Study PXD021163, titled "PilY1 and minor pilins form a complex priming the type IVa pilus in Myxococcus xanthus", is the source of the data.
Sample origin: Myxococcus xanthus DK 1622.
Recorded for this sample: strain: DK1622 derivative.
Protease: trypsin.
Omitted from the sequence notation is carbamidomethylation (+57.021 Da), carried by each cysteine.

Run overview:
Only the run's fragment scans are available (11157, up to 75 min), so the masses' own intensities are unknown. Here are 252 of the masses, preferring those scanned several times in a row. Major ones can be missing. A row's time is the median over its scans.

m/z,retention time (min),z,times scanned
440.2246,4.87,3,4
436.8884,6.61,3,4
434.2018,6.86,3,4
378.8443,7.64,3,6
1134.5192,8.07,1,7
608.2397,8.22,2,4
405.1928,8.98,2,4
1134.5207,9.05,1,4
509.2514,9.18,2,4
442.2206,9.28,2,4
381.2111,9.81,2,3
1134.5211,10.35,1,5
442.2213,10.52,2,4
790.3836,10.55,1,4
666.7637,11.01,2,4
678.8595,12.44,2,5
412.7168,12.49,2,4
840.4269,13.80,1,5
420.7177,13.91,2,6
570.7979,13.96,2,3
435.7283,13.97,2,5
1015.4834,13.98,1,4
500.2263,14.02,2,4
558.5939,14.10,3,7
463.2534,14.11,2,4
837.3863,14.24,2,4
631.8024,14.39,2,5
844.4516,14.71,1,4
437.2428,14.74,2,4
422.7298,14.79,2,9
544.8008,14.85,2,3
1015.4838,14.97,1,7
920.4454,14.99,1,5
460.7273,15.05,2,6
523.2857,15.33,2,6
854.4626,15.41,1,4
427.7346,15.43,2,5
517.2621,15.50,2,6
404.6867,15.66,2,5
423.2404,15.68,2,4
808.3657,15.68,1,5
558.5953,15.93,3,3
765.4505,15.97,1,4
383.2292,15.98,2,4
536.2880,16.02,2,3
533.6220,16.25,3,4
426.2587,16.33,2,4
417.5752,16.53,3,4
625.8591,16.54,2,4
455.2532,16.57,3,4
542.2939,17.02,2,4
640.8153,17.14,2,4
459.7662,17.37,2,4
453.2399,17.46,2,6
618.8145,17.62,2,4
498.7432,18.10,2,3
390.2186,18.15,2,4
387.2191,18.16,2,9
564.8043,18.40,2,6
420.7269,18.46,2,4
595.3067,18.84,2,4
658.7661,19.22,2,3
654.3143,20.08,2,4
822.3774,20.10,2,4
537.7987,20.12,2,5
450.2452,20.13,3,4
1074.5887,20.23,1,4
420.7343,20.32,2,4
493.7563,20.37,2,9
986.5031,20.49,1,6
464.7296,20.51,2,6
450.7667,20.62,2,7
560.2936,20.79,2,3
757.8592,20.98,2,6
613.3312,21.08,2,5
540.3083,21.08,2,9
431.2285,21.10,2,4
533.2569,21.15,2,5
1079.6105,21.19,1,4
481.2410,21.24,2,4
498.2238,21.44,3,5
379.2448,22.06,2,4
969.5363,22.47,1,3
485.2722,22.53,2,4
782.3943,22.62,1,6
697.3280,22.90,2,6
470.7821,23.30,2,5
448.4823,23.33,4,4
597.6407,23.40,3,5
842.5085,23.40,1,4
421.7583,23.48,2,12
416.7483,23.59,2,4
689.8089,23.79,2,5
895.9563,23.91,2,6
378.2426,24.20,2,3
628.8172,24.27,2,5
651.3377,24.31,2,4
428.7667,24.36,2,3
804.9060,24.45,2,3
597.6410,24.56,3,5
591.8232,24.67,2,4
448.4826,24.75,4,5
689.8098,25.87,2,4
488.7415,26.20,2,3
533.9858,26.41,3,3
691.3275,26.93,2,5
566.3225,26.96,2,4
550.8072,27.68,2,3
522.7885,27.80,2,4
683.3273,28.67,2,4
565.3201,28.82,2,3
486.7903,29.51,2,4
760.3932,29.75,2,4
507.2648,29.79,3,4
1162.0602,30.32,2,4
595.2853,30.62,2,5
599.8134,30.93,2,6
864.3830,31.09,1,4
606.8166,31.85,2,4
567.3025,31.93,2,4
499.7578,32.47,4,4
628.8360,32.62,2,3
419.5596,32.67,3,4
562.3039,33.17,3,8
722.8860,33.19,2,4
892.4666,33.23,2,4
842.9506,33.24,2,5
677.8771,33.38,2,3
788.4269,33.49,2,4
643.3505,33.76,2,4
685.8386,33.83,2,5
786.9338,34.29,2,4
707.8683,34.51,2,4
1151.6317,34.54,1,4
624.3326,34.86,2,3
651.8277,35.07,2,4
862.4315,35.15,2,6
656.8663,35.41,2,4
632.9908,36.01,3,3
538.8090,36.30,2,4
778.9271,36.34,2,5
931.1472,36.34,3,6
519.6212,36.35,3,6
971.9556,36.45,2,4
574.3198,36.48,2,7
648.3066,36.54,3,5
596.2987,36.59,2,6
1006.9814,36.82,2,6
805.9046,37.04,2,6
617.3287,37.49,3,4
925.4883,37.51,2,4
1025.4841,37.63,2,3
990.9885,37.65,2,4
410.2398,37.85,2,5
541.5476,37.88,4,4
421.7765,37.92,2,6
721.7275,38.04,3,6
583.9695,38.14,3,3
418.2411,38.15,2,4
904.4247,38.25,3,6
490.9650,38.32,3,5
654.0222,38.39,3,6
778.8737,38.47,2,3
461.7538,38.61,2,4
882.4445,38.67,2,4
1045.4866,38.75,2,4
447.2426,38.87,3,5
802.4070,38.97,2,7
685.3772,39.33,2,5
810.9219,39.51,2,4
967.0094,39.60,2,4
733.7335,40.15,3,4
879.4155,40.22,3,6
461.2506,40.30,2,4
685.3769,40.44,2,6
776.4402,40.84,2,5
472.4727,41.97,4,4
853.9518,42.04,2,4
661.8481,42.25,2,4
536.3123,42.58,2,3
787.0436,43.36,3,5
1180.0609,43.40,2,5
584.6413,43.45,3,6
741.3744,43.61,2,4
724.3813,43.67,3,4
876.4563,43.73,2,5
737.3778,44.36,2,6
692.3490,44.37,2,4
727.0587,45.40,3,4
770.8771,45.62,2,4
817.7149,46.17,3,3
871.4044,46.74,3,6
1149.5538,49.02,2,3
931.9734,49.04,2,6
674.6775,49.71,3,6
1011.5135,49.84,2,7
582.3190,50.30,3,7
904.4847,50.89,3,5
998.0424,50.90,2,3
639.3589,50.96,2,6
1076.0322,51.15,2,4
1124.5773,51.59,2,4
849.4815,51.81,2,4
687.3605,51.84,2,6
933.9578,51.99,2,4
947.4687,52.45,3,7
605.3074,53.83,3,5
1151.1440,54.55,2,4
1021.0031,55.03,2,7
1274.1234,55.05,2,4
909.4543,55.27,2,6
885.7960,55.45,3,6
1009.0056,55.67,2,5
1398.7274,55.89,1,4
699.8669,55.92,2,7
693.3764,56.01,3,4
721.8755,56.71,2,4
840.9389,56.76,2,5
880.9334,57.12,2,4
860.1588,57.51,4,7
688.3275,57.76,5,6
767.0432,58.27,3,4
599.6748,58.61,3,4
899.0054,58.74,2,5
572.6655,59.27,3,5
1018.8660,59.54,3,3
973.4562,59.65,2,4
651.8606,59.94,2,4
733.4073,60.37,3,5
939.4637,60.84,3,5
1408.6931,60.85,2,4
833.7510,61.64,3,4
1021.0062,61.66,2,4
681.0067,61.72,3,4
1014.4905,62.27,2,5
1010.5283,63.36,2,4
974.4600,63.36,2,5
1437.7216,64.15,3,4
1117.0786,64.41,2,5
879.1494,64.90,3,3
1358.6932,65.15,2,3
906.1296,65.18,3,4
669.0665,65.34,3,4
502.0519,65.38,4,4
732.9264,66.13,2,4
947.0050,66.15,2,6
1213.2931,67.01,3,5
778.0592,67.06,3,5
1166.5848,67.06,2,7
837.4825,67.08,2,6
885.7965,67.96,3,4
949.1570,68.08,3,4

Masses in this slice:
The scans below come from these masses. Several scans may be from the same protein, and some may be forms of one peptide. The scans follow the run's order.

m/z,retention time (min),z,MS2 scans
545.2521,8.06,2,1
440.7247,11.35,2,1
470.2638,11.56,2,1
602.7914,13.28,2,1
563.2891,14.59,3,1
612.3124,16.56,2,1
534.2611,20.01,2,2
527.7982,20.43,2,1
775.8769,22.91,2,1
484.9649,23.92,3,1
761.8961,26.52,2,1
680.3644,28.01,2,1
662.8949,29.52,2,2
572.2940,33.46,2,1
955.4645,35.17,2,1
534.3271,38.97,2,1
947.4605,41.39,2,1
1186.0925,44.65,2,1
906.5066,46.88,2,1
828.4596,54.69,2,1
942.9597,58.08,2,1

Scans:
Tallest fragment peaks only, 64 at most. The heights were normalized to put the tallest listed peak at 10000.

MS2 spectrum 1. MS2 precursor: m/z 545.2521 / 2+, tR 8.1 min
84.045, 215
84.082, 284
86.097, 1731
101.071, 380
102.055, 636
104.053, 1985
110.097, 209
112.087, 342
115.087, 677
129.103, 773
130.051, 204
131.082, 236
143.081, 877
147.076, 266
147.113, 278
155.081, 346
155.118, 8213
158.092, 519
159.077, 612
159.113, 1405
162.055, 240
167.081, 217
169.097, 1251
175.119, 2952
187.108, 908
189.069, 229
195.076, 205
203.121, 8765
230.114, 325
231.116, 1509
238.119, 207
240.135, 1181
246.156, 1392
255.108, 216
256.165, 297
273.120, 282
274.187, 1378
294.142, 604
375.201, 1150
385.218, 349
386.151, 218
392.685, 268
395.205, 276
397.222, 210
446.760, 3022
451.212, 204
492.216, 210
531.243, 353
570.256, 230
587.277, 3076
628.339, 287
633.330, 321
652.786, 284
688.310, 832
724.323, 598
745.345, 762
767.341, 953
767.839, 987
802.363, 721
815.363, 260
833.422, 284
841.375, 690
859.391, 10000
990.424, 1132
Peaks accounted for: 859.39 is y9, 203.12 is a2, 587.28 is y5, 175.12 is y1, 104.05 is Imm-M, 231.12 is b2, 246.16 is y2, 375.20 is y3, 990.42 is y10, 745.35 is y7, 802.36 is y8, 841.38 is y9-H2O, 102.06 is Imm-E, 159.08 is internal GT, 294.14 is y5^2+, 158.09 is y1-NH3, 112.09 is Imm-R-NH3, 273.12 is internal GGGT, 392.69 is y8-H2O^2+, 131.08 is internal GT-CO, 570.26 is y5-NH3, 189.07 is internal MG, 84.05 is Imm-E-H2O
Top hit: VMGGGTPDEAR
Confidence: very strong, 99%
Also possible: nothing close
Source protein: glutathione transferase (MXAN_1427, Q1DCD9)

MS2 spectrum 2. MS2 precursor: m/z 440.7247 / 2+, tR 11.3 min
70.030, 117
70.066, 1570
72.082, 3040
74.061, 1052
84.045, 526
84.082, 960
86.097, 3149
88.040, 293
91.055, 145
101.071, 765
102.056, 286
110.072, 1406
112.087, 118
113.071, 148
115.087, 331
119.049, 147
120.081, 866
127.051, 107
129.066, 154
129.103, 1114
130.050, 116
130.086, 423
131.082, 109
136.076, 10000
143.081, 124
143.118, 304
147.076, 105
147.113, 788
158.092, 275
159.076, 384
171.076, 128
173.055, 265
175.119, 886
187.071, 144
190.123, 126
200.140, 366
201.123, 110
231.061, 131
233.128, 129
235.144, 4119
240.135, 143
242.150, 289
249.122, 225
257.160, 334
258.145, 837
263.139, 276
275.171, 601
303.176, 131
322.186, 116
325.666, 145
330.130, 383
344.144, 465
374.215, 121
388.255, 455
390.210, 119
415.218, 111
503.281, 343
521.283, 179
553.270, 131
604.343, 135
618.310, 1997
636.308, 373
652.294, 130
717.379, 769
Peaks accounted for: 136.08 is Imm-Y, 235.14 is a2, 86.10 is Imm-L/I, 72.08 is Imm-V, 618.31 is y5, 129.10 is y1-H2O, 84.08 is Imm-K-NH3, 258.15 is y2-NH3, 147.11 is y1, 717.38 is y6, 101.07 is Imm-Q, 275.17 is y2, 84.05 is Imm-Q-NH3, 344.14 is internal DDL, 388.26 is y3, 130.09 is y1-NH3, 330.13 is internal VDD, 503.28 is y4, 257.16 is y2-H2O, 88.04 is Imm-D, 242.15 is internal LQ, 263.14 is b2, 231.06 is internal DD
Top hit: YVDDLQK
Confidence: very strong, 99%
Also possible: nothing close
Source protein: Chromosome segregation protein SMC (MXAN_3550, Q1D6I0)

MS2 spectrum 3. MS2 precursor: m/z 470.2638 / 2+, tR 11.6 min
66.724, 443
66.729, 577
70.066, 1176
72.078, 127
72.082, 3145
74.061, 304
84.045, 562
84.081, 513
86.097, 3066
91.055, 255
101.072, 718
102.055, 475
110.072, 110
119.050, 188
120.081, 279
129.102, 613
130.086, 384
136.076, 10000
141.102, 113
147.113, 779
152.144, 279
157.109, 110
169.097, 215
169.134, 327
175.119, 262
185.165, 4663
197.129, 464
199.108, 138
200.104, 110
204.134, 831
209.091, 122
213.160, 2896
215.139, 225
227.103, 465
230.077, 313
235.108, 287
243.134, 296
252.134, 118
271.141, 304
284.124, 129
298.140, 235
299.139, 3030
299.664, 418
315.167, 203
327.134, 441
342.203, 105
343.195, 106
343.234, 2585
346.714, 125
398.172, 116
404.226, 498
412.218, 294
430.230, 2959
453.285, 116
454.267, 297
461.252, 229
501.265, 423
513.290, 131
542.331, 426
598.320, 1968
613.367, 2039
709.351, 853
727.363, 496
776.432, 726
Peaks accounted for: 185.17 is a2, 72.08 is Imm-V, 86.10 is Imm-L/I, 430.23 is y4, 213.16 is b2, 598.32 is y6, 70.07 is Imm-P, 709.35 is y7-H2O, 204.13 is y2, 147.11 is y1, 129.10 is y1-H2O, 84.05 is Imm-E-H2O, 84.08 is Imm-K-NH3, 727.36 is y7, 102.06 is Imm-E, 227.10 is internal EP, 501.27 is y5, 299.66 is y6^2+, 130.09 is y1-NH3, 243.13 is internal LE, 412.22 is y4-H2O, 298.14 is internal EPA, 461.25 is p-H2O^2+, 215.14 is internal LE-CO, 169.10 is internal PA, 315.17 is y3-H2O, 199.11 is internal EP-CO, 284.12 is internal PEG, 209.09 is internal EP-H2O, 141.10 is internal PA-CO, 342.20 is b3
Top hit: VLEPAPEGK
Confidence: strong, 90%
Also possible: nothing close
Source protein: Bacterial surface antigen (D15) domain-containing protein (MXAN_6040, Q1CZJ8)

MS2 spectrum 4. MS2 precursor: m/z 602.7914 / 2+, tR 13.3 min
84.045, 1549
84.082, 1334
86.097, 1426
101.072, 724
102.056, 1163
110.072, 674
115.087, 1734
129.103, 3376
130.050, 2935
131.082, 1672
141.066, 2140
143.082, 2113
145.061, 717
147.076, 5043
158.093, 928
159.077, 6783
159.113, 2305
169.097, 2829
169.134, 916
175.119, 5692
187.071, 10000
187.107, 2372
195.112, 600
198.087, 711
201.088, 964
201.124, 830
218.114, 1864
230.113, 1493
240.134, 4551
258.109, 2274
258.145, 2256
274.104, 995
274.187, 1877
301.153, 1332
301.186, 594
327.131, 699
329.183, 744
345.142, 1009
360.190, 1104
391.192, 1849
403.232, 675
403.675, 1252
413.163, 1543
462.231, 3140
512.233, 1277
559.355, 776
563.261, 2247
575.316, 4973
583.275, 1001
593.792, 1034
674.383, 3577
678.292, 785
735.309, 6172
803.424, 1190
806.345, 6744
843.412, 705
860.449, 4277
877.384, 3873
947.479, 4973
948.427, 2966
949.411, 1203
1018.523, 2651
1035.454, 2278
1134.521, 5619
Peaks accounted for: 187.07 is b2, 159.08 is a2, 175.12 is y1, 575.32 is y5, 947.48 is y9, 860.45 is y8, 674.38 is y6, 462.23 is y4, 1018.52 is y10, 258.11 is b3, 391.19 is y3, 84.05 is Imm-E-H2O, 230.11 is a3, 86.10 is Imm-L/I, 803.42 is y7, 102.06 is Imm-E, 593.79 is p-H2O^2+, 345.14 is b4, 274.10 is internal SGE, 158.09 is y1-NH3, 329.18 is y6-NH3^2+, 327.13 is b4-H2O
Top hit: GEASGEVLASER
Confidence: very strong, 99%
Also possible: nothing close
Source protein: Carboxypeptidase Q (MXAN_0100, Q1DG40)

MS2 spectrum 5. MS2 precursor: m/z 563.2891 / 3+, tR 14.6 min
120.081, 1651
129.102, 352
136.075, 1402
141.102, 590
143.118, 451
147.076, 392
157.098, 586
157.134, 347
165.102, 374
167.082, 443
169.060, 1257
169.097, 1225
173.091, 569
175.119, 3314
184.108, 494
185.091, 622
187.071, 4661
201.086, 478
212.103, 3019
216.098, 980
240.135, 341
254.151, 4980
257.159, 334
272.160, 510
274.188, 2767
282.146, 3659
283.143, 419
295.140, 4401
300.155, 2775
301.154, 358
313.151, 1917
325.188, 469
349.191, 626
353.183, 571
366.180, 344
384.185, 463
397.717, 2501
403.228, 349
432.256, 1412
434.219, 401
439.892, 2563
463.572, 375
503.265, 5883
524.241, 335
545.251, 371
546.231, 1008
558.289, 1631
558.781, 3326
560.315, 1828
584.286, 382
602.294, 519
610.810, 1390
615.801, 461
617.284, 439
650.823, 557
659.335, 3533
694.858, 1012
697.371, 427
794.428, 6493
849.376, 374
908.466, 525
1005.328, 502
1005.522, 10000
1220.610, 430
Peaks accounted for: 1005.52 is y9, 794.43 is y7, 503.27 is y9^2+, 187.07 is b2, 295.14 is internal PSQ-H2O, 282.15 is b3-H2O, 659.34 is y12^2+, 558.78 is y10-NH3^2+, 175.12 is y1, 212.10 is internal PN, 300.16 is b3, 397.72 is y7^2+, 313.15 is internal PSQ, 560.32 is y5, 558.29 is y10-H2O^2+, 432.26 is y4, 610.81 is y11^2+, 169.06 is b2-H2O, 169.10 is internal AP, 694.86 is y13^2+, 216.10 is internal SQ, 349.19 is y6^2+, 185.09 is internal PS, 141.10 is internal AP-CO, 157.10 is internal PS-CO, 353.18 is b4-H2O, 650.82 is y12-NH3^2+, 908.47 is y8, 602.29 is y11-NH3^2+, 272.16 is a3, 184.11 is internal PN-CO, 384.19 is internal APSQ, 167.08 is internal PS-H2O, 1220.61 is y11, 697.37 is y6, 463.57 is y13^3+
Top hit: EGIAPSQPNPHQSGLR
Confidence: very strong, 99%
Also possible: nothing close
Source protein: DUF4178 domain-containing protein (MXAN_1181, Q1DD33)

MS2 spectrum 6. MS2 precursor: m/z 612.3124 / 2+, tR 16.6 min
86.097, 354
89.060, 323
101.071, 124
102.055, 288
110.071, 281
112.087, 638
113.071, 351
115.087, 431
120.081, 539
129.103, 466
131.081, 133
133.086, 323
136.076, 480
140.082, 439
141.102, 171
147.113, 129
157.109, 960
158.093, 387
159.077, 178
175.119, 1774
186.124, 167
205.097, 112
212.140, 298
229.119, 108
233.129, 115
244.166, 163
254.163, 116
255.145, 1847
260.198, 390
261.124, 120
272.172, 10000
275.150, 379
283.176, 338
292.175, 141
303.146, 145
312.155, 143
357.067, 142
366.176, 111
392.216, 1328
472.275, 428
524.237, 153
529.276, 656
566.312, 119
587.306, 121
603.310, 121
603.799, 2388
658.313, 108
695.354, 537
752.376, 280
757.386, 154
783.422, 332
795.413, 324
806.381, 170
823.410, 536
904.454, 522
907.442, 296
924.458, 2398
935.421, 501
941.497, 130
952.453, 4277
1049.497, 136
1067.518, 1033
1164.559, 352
Peaks accounted for: 272.17 is y2, 952.45 is b8, 924.46 is a8, 603.80 is p-NH3^2+, 255.15 is y2-NH3, 175.12 is y1, 1067.52 is y9, 157.11 is y1-H2O, 529.28 is y5, 112.09 is Imm-R-NH3, 120.08 is Imm-F, 695.35 is b5, 823.41 is b7, 904.45 is y8, 935.42 is b8-NH3, 136.08 is Imm-Y, 158.09 is y1-NH3, 795.41 is a7, 102.06 is Imm-E, 752.38 is b6, 806.38 is b7-NH3, 757.39 is y7, 303.15 is b2-NH3, 292.18 is a2, 603.31 is p-H2O^2+, 566.31 is b4, 254.16 is y2-H2O, 229.12 is internal VE, 658.31 is y6
Top hit: RYFVEGAEPR
Confidence: very strong, 99%
Also possible: nothing close
Source protein: Lipoprotein (MXAN_2423, Q1D9N0)

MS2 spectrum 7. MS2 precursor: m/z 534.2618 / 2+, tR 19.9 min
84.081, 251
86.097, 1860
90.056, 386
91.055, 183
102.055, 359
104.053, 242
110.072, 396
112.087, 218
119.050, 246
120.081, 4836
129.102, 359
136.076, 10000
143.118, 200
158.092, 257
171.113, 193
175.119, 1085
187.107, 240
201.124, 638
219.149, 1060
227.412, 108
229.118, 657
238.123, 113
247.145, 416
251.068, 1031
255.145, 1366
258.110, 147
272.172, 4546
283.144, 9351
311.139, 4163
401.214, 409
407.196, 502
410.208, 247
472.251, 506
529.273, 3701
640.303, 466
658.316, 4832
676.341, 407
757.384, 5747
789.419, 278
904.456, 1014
Relative to scan 6, the neutral mass is about 156.10 Da lighter. Recurring here: that scan's y1, y2, y5, y6, y7 and y8. Moved by the same mass: scan 6's b4 to 410.21 (b3 here).
Peaks accounted for: 136.08 is Imm-Y, 283.14 is a2, 757.38 is y7, 120.08 is Imm-F, 658.32 is y6, 272.17 is y2, 311.14 is b2, 529.27 is y5, 255.15 is y2-NH3, 175.12 is y1, 219.15 is internal FV-CO, 904.46 is y8, 229.12 is internal VE, 201.12 is internal VE-CO, 472.25 is y4, 640.30 is y6-H2O, 247.15 is internal FV, 401.21 is y3, 102.06 is Imm-E, 158.09 is y1-NH3, 410.21 is b3, 112.09 is Imm-R-NH3, 258.11 is internal EGA
Top hit: YFVEGAEPR
Confidence: very strong, 99%
Also possible: nothing close
Source protein: Lipoprotein (MXAN_2423, Q1D9N0)

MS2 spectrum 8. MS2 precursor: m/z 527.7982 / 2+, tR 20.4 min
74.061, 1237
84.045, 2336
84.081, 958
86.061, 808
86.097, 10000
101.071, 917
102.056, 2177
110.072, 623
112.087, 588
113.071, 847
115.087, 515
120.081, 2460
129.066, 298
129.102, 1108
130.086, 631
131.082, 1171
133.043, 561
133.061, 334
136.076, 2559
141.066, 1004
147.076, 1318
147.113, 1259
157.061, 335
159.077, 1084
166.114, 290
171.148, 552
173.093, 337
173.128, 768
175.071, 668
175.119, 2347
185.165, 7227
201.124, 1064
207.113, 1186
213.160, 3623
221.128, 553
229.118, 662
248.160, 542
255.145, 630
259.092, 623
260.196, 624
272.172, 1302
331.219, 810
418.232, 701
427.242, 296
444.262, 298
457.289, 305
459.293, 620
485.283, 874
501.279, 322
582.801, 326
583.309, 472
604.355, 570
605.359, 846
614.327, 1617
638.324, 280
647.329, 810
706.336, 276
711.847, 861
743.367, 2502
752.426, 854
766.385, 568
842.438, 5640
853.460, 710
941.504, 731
Peaks accounted for: 86.10 is Imm-L/I, 185.17 is a2, 842.44 is y7, 213.16 is b2, 743.37 is y6, 175.12 is y1, 84.05 is Imm-E-H2O, 102.06 is Imm-E, 614.33 is y5, 272.17 is y2, 201.12 is internal VE-CO, 485.28 is y4, 941.50 is y8, 229.12 is internal VE, 255.15 is y2-NH3, 259.09 is internal EE, 112.09 is Imm-R-NH3
Top hit: IVVEENVPR
Confidence: very strong, 99%
Also possible: nothing close
Source protein: Type 4 pilus biogenesis operon protein (MXAN_0359, Q1DFE0)

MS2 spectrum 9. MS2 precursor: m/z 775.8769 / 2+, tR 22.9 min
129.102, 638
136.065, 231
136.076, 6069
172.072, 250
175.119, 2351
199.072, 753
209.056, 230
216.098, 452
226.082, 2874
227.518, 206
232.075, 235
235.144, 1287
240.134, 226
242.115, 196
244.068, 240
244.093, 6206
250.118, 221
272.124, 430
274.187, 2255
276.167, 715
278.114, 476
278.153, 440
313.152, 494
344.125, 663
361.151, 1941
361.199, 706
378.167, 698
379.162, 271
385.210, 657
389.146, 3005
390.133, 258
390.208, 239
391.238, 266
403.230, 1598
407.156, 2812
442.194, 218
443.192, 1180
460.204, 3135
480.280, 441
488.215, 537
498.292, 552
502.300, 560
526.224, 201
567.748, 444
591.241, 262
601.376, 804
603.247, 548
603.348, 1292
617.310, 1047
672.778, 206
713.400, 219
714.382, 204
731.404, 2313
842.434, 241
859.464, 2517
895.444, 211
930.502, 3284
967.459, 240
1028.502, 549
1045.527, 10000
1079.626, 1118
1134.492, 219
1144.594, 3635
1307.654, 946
Peaks accounted for: 1045.53 is y9, 244.09 is b2, 136.08 is Imm-Y, 1144.59 is y10, 930.50 is y8, 389.15 is b3-H2O, 226.08 is b2-H2O, 407.16 is b3, 859.46 is y7, 175.12 is y1, 731.40 is y6, 274.19 is y2, 403.23 is y3, 603.35 is y5, 443.19 is internal DAQQ, 1307.65 is y11, 378.17 is internal YVD, 502.30 is y4, 1028.50 is y9-NH3, 603.25 is b5-H2O, 488.22 is b4-H2O, 278.11 is internal NY, 216.10 is a2, 379.16 is a3, 390.13 is b3-NH3, 842.43 is y7-NH3, 250.12 is internal NY-CO, 713.40 is y6-H2O, 714.38 is y6-NH3
Top hit: ENYVDAQQTVEVR
Confidence: very strong, 99%
Also possible: nothing close
Source protein: Lipoprotein (MXAN_2160, Q1DAE0)

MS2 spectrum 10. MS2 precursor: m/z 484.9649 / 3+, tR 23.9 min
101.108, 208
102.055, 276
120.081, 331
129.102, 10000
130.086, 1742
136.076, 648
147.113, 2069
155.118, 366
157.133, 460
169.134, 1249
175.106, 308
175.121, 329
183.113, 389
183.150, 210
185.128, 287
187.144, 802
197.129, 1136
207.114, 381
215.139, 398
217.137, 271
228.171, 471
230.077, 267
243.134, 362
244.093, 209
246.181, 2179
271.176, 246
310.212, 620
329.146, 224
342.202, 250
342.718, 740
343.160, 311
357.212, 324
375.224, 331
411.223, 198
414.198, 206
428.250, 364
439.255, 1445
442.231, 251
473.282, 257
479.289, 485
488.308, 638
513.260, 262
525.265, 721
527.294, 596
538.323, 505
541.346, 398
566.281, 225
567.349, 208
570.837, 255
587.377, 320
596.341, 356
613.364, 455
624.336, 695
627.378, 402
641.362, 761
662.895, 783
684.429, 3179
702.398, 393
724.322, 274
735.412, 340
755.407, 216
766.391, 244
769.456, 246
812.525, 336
Peaks accounted for: 129.10 is y1-H2O, 684.43 is y6, 246.18 is y2, 147.11 is y1, 130.09 is y1-NH3, 439.26 is internal PVLE, 662.90 is y12^2+, 641.36 is b6, 342.72 is y6^2+, 525.27 is b5-NH3, 624.34 is b6-NH3, 488.31 is y4, 310.21 is internal PVL, 538.32 is internal PVLEV, 479.29 is p-NH3^3+, 228.17 is y2-H2O, 613.36 is a6, 627.38 is y11^2+, 183.11 is b2-NH3, 428.25 is b4, 812.53 is y7, 375.22 is y3, 357.21 is y3-H2O, 587.38 is y5, 343.16 is internal LDN, 102.06 is Imm-E, 570.84 is y10^2+, 442.23 is internal LDNV, 342.20 is internal VLE, 769.46 is b7, 329.15 is internal DNV, 101.11 is a1, 414.20 is internal ALDN, 411.22 is b4-NH3
Top hit: KALDNVKPVLEVK
Confidence: very strong, 99%
Also possible: nothing close
Source protein: Small ribosomal subunit protein uS7 (rpsG, Q1D778)

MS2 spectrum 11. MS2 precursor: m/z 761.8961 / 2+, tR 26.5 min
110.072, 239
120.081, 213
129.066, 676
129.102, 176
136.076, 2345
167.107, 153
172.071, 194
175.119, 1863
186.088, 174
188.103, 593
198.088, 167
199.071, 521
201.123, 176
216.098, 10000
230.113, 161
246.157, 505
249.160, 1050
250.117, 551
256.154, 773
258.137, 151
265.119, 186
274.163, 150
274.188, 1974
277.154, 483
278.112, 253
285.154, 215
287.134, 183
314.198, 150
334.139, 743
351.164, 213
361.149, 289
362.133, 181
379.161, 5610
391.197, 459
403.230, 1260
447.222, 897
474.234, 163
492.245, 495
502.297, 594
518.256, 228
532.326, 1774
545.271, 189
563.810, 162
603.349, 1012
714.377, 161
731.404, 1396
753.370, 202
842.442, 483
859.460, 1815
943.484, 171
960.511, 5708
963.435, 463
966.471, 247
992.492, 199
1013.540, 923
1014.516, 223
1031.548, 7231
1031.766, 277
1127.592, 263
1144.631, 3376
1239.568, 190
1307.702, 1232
Peaks accounted for: 216.10 is b2, 1031.55 is y9, 960.51 is y8, 379.16 is b3, 1144.63 is y10, 136.08 is Imm-Y, 274.19 is y2, 175.12 is y1, 859.46 is y7, 731.40 is y6, 403.23 is y3, 1307.70 is y11, 249.16 is internal YL-CO, 603.35 is y5, 1013.54 is y9-H2O, 502.30 is y4, 188.10 is a2, 250.12 is internal NY-CO, 199.07 is b2-NH3, 492.25 is b4, 277.15 is internal YL, 842.44 is y7-NH3, 391.20 is internal NYL, 361.15 is b3-H2O, 278.11 is internal NY, 1014.52 is y9-NH3, 351.16 is a3, 545.27 is b5-H2O, 362.13 is b3-NH3, 201.12 is internal TV, 943.48 is y8-NH3, 198.09 is b2-H2O, 474.23 is b4-H2O, 563.81 is y10-H2O^2+, 714.38 is y6-NH3, 230.11 is internal TQ
Top hit: TNYLATQQTVEVR
Confidence: very strong, 99%
Also possible: nothing close
Source protein: Lipoprotein (MXAN_2160, Q1DAE0)

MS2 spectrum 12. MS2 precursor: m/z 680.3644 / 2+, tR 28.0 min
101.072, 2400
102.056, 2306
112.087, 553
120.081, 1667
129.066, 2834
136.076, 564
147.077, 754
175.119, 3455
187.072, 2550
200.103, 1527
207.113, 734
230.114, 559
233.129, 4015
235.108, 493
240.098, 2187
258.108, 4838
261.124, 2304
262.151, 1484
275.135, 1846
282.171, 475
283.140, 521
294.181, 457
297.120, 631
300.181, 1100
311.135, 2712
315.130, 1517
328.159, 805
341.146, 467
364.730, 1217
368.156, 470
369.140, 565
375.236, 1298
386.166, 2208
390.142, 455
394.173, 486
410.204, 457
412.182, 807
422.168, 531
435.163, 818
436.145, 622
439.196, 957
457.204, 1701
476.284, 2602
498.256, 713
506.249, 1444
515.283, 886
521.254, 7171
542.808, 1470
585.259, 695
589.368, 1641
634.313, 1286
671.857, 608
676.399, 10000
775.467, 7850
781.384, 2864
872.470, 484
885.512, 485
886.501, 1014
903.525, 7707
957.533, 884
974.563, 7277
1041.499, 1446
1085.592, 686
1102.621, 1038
Peaks accounted for: 676.40 is y6, 775.47 is y7, 903.53 is y8, 974.56 is y9, 258.11 is b3, 175.12 is y1, 129.07 is b2, 476.28 is y4, 187.07 is internal GE, 101.07 is a2, 102.06 is Imm-E, 386.17 is b4, 240.10 is b3-H2O, 457.20 is b5, 589.37 is y5, 200.10 is internal QA, 315.13 is internal GEQ, 262.15 is y2, 542.81 is y10-H2O^2+, 375.24 is y3, 1102.62 is y10, 886.50 is y8-NH3, 439.20 is b5-H2O, 957.53 is y9-NH3, 328.16 is internal QAQ, 585.26 is b6, 1085.59 is y10-NH3, 297.12 is internal GEQ-H2O, 671.86 is p-NH3^2+, 369.14 is b4-NH3, 230.11 is a3, 112.09 is Imm-R-NH3, 885.51 is y8-H2O, 368.16 is b4-H2O
Top hit: AGEQAQVSLTLSR
Confidence: very strong, 99%
Also possible: nothing close
Source protein: Lipoprotein (MXAN_2160, Q1DAE0)

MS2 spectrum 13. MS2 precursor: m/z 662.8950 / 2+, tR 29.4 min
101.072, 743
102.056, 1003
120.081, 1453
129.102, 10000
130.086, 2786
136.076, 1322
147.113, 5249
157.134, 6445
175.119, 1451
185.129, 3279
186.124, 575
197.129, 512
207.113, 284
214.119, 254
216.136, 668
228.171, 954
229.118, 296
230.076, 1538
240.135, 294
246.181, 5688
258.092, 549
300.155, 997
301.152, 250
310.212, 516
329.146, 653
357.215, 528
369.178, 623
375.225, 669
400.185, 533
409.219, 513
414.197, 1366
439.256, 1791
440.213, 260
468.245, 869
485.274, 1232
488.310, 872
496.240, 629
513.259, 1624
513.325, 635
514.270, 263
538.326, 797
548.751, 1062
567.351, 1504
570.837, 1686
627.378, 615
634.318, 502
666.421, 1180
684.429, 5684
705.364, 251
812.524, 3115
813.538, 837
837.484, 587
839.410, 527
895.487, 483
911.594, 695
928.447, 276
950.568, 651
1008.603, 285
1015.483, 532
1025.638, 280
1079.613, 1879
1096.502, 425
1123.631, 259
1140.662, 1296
Relative to scan 10, this peptide measures about 128.10 Da lighter. Shared peaks include that scan's y1, y2, y3, y4, y6, y7, y10^2+ and y11^2+. Shifted by that mass: scan 10's b4 to 300.16 (b3 here).
Peaks accounted for: 129.10 is y1-H2O, 157.13 is a2, 246.18 is y2, 684.43 is y6, 147.11 is y1, 185.13 is b2, 812.52 is y7, 130.09 is y1-NH3, 1079.61 is b10, 439.26 is internal PVLE, 570.84 is y10^2+, 230.08 is internal DN, 414.20 is b4, 1140.66 is y10, 666.42 is y6-H2O, 102.06 is Imm-E, 300.16 is b3, 228.17 is y2-H2O, 488.31 is y4, 538.33 is internal PVLEV, 911.59 is y8, 375.23 is y3, 329.15 is internal DNV, 950.57 is b9, 513.33 is y9^2+, 496.24 is b5-NH3, 627.38 is y11^2+, 837.48 is b8, 186.12 is internal NV-CO, 357.22 is y3-H2O, 310.21 is internal PVL, 197.13 is internal PV, 229.12 is internal LD, 1008.60 is y9-NH3, 1025.64 is y9, 1123.63 is y10-NH3, 214.12 is internal NV
Top hit: ALDNVKPVLEVK
Confidence: very strong, 99%
Also possible: nothing close
Source protein: Small ribosomal subunit protein uS7 (rpsG, Q1D778)

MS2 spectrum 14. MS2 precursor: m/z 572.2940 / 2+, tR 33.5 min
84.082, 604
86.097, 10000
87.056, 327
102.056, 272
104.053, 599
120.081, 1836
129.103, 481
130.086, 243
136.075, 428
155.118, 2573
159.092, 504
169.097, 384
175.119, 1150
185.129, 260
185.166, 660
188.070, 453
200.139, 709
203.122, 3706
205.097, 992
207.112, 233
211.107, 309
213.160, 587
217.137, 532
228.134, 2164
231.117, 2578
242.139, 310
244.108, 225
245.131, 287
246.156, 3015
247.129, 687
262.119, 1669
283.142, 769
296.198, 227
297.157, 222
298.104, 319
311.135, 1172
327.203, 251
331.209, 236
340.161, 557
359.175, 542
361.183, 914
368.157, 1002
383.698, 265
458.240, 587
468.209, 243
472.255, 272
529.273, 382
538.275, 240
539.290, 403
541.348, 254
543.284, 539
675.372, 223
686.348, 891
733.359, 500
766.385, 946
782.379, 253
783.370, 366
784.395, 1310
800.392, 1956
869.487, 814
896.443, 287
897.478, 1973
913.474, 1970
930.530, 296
Peaks accounted for: 86.10 is Imm-L/I, 203.12 is a2, 246.16 is y2, 231.12 is b2, 228.13 is internal LN, 913.47 is y8, 800.39 is y7, 175.12 is y1, 766.39 is b7-NH3, 361.18 is y3, 686.35 is y6, 200.14 is internal LN-CO, 104.05 is Imm-M, 458.24 is b4, 359.18 is internal MLN, 217.14 is internal ML-CO, 783.37 is y7-NH3, 87.06 is Imm-N, 245.13 is internal ML, 896.44 is y8-NH3, 782.38 is y7-H2O
Top hit: VMLNLPDDAR
Confidence: very strong, 99%
Also possible: nothing close
Source protein: Membrane protein (MXAN_4075, Q1D520)

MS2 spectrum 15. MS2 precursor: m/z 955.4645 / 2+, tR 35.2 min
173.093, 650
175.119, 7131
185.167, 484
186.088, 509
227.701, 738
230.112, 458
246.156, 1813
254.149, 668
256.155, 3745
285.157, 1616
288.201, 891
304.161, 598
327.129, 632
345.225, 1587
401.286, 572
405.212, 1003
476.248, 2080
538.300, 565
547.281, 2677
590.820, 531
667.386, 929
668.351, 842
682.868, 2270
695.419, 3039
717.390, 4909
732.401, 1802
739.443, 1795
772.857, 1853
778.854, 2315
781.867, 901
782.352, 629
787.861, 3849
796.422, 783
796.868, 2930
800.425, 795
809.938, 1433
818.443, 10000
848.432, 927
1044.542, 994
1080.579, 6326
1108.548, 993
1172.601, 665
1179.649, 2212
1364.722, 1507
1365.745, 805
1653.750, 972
Peaks accounted for: 175.12 is y1, 717.39 is y7, 547.28 is y5, 476.25 is y4, 405.21 is y3, 1108.55 is y10, 848.43 is y8, 304.16 is y2
Top hit: LSGGGSNTQM(+15.99)LMGLAATER
Confidence: strong, 90%
Also possible: nothing close
Source protein: Lipoprotein (MXAN_2423, Q1D9N0)

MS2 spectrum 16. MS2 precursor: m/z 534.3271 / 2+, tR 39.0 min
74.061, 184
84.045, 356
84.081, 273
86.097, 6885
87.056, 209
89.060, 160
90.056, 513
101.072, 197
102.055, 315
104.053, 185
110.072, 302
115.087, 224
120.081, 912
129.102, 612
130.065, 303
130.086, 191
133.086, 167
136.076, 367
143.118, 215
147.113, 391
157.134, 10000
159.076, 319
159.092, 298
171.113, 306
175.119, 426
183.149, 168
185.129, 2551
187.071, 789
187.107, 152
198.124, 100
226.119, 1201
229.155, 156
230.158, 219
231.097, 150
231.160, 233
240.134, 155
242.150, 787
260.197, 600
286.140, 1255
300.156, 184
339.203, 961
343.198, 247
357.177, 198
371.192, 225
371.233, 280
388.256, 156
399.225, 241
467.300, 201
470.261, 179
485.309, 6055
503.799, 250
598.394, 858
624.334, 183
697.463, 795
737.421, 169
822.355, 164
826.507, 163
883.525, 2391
Peaks accounted for: 157.13 is a2, 86.10 is Imm-L/I, 485.31 is y4, 185.13 is b2, 883.53 is y8, 286.14 is internal GEV, 226.12 is internal PQ, 339.20 is internal IPQ, 598.39 is y5, 697.46 is y6, 187.07 is internal GE, 242.15 is b3, 129.10 is y1-H2O, 260.20 is y2, 147.11 is y1, 84.05 is Imm-E-H2O, 159.08 is internal GE-CO, 102.06 is Imm-E, 171.11 is internal IG, 371.23 is y3-NH3, 84.08 is Imm-K-NH3, 343.20 is a4, 399.23 is internal IGEV, 371.19 is b4, 143.12 is internal IG-CO, 467.30 is y4-H2O, 101.07 is Imm-Q, 130.09 is y1-NH3, 300.16 is internal IGE, 470.26 is b5, 826.51 is y7, 388.26 is y3, 198.12 is internal PQ-CO
Top hit: AIGEVIPQLK
Confidence: very strong, 99%
Also possible: nothing close
Source protein: Glyceraldehyde-3-phosphate dehydrogenase (gapA, Q1D8J1)

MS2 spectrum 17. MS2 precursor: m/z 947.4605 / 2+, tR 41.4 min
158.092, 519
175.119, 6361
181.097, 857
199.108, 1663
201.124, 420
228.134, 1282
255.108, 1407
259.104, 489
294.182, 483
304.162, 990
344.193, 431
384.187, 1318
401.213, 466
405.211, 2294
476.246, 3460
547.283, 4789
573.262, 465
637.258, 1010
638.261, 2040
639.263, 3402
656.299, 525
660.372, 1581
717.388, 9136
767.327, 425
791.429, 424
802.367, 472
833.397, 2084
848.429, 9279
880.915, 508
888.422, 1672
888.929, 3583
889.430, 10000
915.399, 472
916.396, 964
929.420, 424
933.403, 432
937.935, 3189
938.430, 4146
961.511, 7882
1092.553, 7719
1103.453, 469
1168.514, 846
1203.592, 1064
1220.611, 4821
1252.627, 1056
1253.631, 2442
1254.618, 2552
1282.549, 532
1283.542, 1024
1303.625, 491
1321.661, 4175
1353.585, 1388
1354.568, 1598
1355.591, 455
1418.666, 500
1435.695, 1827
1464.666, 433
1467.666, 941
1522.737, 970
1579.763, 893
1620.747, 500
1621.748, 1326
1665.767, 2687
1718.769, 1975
Compared with scan 15, this peptide measures about 16.01 Da lighter. Recurring here: that scan's y1, y2, y3, y4, y5, y7 and y8. Moved by the same mass: scan 15's y10 to 1092.55.
Peaks accounted for: 848.43 is y8, 717.39 is y7, 961.51 is y9, 1092.55 is y10, 175.12 is y1, 1220.61 is y11, 547.28 is y5, 1321.66 is y12, 476.25 is y4, 405.21 is y3, 1435.70 is y13, 660.37 is y6, 1203.59 is y11-NH3, 304.16 is y2, 1522.74 is y14, 1579.76 is y15, 656.30 is b8-H2O, 158.09 is y1-NH3, 1418.67 is b15, 259.10 is internal GSN, 915.40 is b10-H2O, 802.37 is b9, 573.26 is b7, 933.40 is b10, 201.12 is b2
Top hit: LSGGGSNTQMLMGLAATER
Confidence: very strong, 99%
Also possible: nothing close
Source protein: Lipoprotein (MXAN_2423, Q1D9N0)

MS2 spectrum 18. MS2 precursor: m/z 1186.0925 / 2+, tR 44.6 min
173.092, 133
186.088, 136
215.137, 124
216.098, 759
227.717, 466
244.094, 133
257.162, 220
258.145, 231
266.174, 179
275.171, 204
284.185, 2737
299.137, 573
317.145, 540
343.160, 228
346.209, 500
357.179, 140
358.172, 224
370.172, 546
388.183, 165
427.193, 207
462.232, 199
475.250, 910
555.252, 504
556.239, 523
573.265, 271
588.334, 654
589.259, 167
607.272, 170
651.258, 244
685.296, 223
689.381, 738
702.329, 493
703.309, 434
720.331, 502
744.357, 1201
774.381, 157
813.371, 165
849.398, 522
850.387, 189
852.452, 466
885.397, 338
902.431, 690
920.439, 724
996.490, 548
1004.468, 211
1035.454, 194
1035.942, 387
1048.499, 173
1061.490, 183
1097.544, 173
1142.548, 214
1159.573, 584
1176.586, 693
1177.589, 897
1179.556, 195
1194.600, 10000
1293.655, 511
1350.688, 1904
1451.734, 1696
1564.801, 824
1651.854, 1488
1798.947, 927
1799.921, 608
Peaks accounted for: 1194.60 is y11, 1350.69 is y13, 1451.73 is y14, 1651.85 is y16, 475.25 is y4, 1177.59 is b12, 216.10 is b2, 689.38 is y6, 920.44 is b9, 1176.59 is y11-H2O, 902.43 is b9-H2O, 588.33 is y5, 1159.57 is b12-H2O, 299.14 is b3-H2O, 996.49 is y9, 370.17 is b4-H2O, 317.15 is b3, 556.24 is b6-NH3, 1293.66 is y12, 555.25 is b6-H2O, 720.33 is b7, 346.21 is y3, 852.45 is y7, 703.31 is b7-NH3, 573.27 is b6, 258.15 is y2-NH3, 343.16 is internal PTGS, 358.17 is internal TAGQ, 257.16 is y2-H2O, 1004.47 is b10-NH3, 427.19 is b5-H2O, 275.17 is y2, 1061.49 is b11-NH3, 1097.54 is y10, 607.27 is internal PTGSYT, 388.18 is b4, 186.09 is internal GQ, 173.09 is internal TA, 215.14 is internal LT
Top hit: TNTAGQFSLTGVPTGSYTLEAQK
Confidence: very strong, 99%
Also possible: nothing close
Source protein: Lipoprotein (MXAN_2160, Q1DAE0)

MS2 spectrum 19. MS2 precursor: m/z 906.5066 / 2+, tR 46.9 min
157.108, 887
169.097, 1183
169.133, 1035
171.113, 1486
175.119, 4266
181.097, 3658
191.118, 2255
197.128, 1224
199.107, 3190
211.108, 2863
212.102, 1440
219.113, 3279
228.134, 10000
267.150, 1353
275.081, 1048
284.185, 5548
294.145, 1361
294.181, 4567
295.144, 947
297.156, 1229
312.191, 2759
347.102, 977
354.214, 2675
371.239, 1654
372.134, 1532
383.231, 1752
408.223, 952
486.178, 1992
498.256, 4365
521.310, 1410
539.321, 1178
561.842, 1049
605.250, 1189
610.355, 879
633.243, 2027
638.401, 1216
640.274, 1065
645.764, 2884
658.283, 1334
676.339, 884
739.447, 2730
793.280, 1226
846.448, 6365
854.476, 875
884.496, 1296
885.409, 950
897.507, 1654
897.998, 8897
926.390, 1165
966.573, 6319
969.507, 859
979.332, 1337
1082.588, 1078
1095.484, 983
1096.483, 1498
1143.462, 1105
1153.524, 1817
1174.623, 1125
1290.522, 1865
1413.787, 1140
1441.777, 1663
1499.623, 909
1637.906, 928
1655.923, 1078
Peaks accounted for: 898.00 is p-NH3^2+, 846.45 is b8, 966.57 is y9, 175.12 is y1, 354.21 is y3-NH3, 1441.78 is b14, 371.24 is y3, 897.51 is p-H2O^2+, 638.40 is y6, 1413.79 is a14, 1174.62 is b11, 1655.92 is y16, 1637.91 is b16, 157.11 is y1-H2O
Top hit: RSGIAVFDITNPAVPVR
Confidence: strong, 90%
Also possible: nothing close
Source protein: Lipoprotein (MXAN_2423, Q1D9N0)

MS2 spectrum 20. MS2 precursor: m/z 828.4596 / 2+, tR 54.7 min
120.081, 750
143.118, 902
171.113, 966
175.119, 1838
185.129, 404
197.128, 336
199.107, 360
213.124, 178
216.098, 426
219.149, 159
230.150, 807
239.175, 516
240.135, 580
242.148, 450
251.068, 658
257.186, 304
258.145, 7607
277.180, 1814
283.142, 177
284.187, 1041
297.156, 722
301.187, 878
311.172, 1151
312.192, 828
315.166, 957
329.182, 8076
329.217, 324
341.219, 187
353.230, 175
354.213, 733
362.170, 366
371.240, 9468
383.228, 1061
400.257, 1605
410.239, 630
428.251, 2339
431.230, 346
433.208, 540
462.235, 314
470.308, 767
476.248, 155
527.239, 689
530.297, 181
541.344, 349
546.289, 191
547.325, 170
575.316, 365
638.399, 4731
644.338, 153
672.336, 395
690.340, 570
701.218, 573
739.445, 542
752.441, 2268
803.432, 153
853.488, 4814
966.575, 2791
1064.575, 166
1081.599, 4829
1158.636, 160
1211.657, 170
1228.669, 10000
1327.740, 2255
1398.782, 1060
Against scan 19, the neutral mass is about 156.09 Da lighter. Shared peaks include scan 19's y1, y3, y6 and y9. Shifted by that mass: scan 19's b8 to 690.34 (b7 here).
Peaks accounted for: 1228.67 is y11, 371.24 is y3, 329.18 is b4, 258.15 is b3, 1081.60 is y10, 853.49 is y8, 638.40 is y6, 966.58 is y9, 428.25 is b5, 752.44 is y7, 1327.74 is y12, 175.12 is y1, 400.26 is a5, 311.17 is b4-H2O, 1398.78 is y13, 171.11 is internal GI, 143.12 is internal GI-CO, 301.19 is a4, 230.15 is a3, 470.31 is y4, 120.08 is Imm-F, 354.21 is y3-NH3, 410.24 is b5-H2O, 240.14 is b3-H2O, 690.34 is b7, 433.21 is internal AVFD, 242.15 is internal GIA, 216.10 is internal TN, 185.13 is internal IA, 672.34 is b7-H2O, 362.17 is internal VFD, 575.32 is b6, 541.34 is y5, 197.13 is internal VP, 341.22 is internal GIAV, 283.14 is internal NPA, 353.23 is y3-H2O, 547.33 is a6, 1064.58 is y10-NH3, 803.43 is b8
Top hit: SGIAVFDITNPAVPVR
Confidence: very strong, 99%
Also possible: nothing close
Source protein: Lipoprotein (MXAN_2423, Q1D9N0)

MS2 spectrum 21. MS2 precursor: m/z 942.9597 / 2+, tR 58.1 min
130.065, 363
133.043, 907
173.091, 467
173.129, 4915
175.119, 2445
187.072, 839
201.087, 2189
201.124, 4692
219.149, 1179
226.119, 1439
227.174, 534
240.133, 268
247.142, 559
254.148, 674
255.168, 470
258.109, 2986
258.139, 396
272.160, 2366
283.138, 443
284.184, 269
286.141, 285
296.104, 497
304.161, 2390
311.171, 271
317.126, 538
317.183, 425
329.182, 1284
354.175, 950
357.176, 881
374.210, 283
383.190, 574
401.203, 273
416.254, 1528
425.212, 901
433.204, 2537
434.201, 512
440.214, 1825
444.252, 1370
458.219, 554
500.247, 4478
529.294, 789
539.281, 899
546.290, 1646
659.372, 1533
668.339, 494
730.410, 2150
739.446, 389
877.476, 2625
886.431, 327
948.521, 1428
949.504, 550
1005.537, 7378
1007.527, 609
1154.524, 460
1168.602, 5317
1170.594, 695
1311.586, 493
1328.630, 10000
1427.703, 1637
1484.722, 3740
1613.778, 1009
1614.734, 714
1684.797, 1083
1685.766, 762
Peaks accounted for: 1328.63 is y11, 1005.54 is y9, 1168.60 is y10, 173.13 is a2, 201.12 is b2, 1484.72 is y13, 258.11 is internal AEG, 877.48 is y7, 433.20 is y3, 175.12 is y1, 304.16 is y2, 272.16 is b3, 201.09 is internal AE, 730.41 is y6, 440.21 is b5-H2O, 546.29 is y4, 1427.70 is y12, 659.37 is y5, 948.52 is y8, 1684.80 is y15, 1613.78 is y14, 133.04 is Imm-C(cam), 539.28 is b6-H2O, 357.18 is internal AEGV, 187.07 is internal EG, 254.15 is b3-H2O, 383.19 is b4-H2O, 317.13 is internal GVC, 227.17 is internal LI, 173.09 is internal AE-CO, 286.14 is internal EGV, 401.20 is b4
Top hit: SIAEGVCYGAFALIEER
Confidence: very strong, 99%
Also possible: nothing close
Source protein: Small ribosomal subunit protein uS7 (rpsG, Q1D778)

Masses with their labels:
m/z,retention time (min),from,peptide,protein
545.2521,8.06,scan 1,VMGGGTPDEAR,glutathione transferase (Q1DCD9)
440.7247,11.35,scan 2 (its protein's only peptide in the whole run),YVDDLQK,Chromosome segregation protein SMC (Q1D6I0) (rests on one peptide)
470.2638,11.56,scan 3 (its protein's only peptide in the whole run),VLEPAPEGK,Bacterial surface antigen (D15) domain-containing protein (Q1CZJ8) (rests on one peptide)
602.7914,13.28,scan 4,GEASGEVLASER,Carboxypeptidase Q (Q1DG40)
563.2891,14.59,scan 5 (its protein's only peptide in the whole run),EGIAPSQPNPHQSGLR,DUF4178 domain-containing protein (Q1DD33) (rests on one peptide)
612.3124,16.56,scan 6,RYFVEGAEPR,Lipoprotein (Q1D9N0)
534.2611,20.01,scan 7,YFVEGAEPR,Lipoprotein (Q1D9N0)
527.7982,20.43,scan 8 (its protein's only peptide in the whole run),IVVEENVPR,Type 4 pilus biogenesis operon protein (Q1DFE0) (rests on one peptide)
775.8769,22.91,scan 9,ENYVDAQQTVEVR,Lipoprotein (Q1DAE0)
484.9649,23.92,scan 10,KALDNVKPVLEVK,rpsG
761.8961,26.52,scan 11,TNYLATQQTVEVR,Lipoprotein (Q1DAE0)
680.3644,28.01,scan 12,AGEQAQVSLTLSR,Lipoprotein (Q1DAE0)
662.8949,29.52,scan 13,ALDNVKPVLEVK,rpsG
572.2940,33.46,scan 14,VMLNLPDDAR,Membrane protein (Q1D520)
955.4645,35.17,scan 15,LSGGGSNTQM(+15.99)LMGLAATER,Lipoprotein (Q1D9N0)
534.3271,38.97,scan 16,AIGEVIPQLK,gapA
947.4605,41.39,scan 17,LSGGGSNTQMLMGLAATER,Lipoprotein (Q1D9N0)
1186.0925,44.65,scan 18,TNTAGQFSLTGVPTGSYTLEAQK,Lipoprotein (Q1DAE0)
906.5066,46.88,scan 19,RSGIAVFDITNPAVPVR,Lipoprotein (Q1D9N0)
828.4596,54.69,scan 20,SGIAVFDITNPAVPVR,Lipoprotein (Q1D9N0)
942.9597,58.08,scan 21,SIAEGVCYGAFALIEER,rpsG

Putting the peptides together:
- Scans 6, 7, 15, 17, 19 and 20: 5 peptides of Lipoprotein (MXAN_2423, Q1D9N0). These scans cover residues 75-93, 236-252 and 300-309 of its 487 residues.
- Scans 9, 11, 12 and 18: 4 peptides of Lipoprotein (MXAN_2160, Q1DAE0). These scans cover residues 224-236, 305-317, 525-547 and 561-573 of its 988 residues.
- Scans 10, 13 and 21: 3 peptides of Small ribosomal subunit protein uS7 (rpsG, Q1D778). These scans cover residues 37-53 and 64-76 of its 156 residues.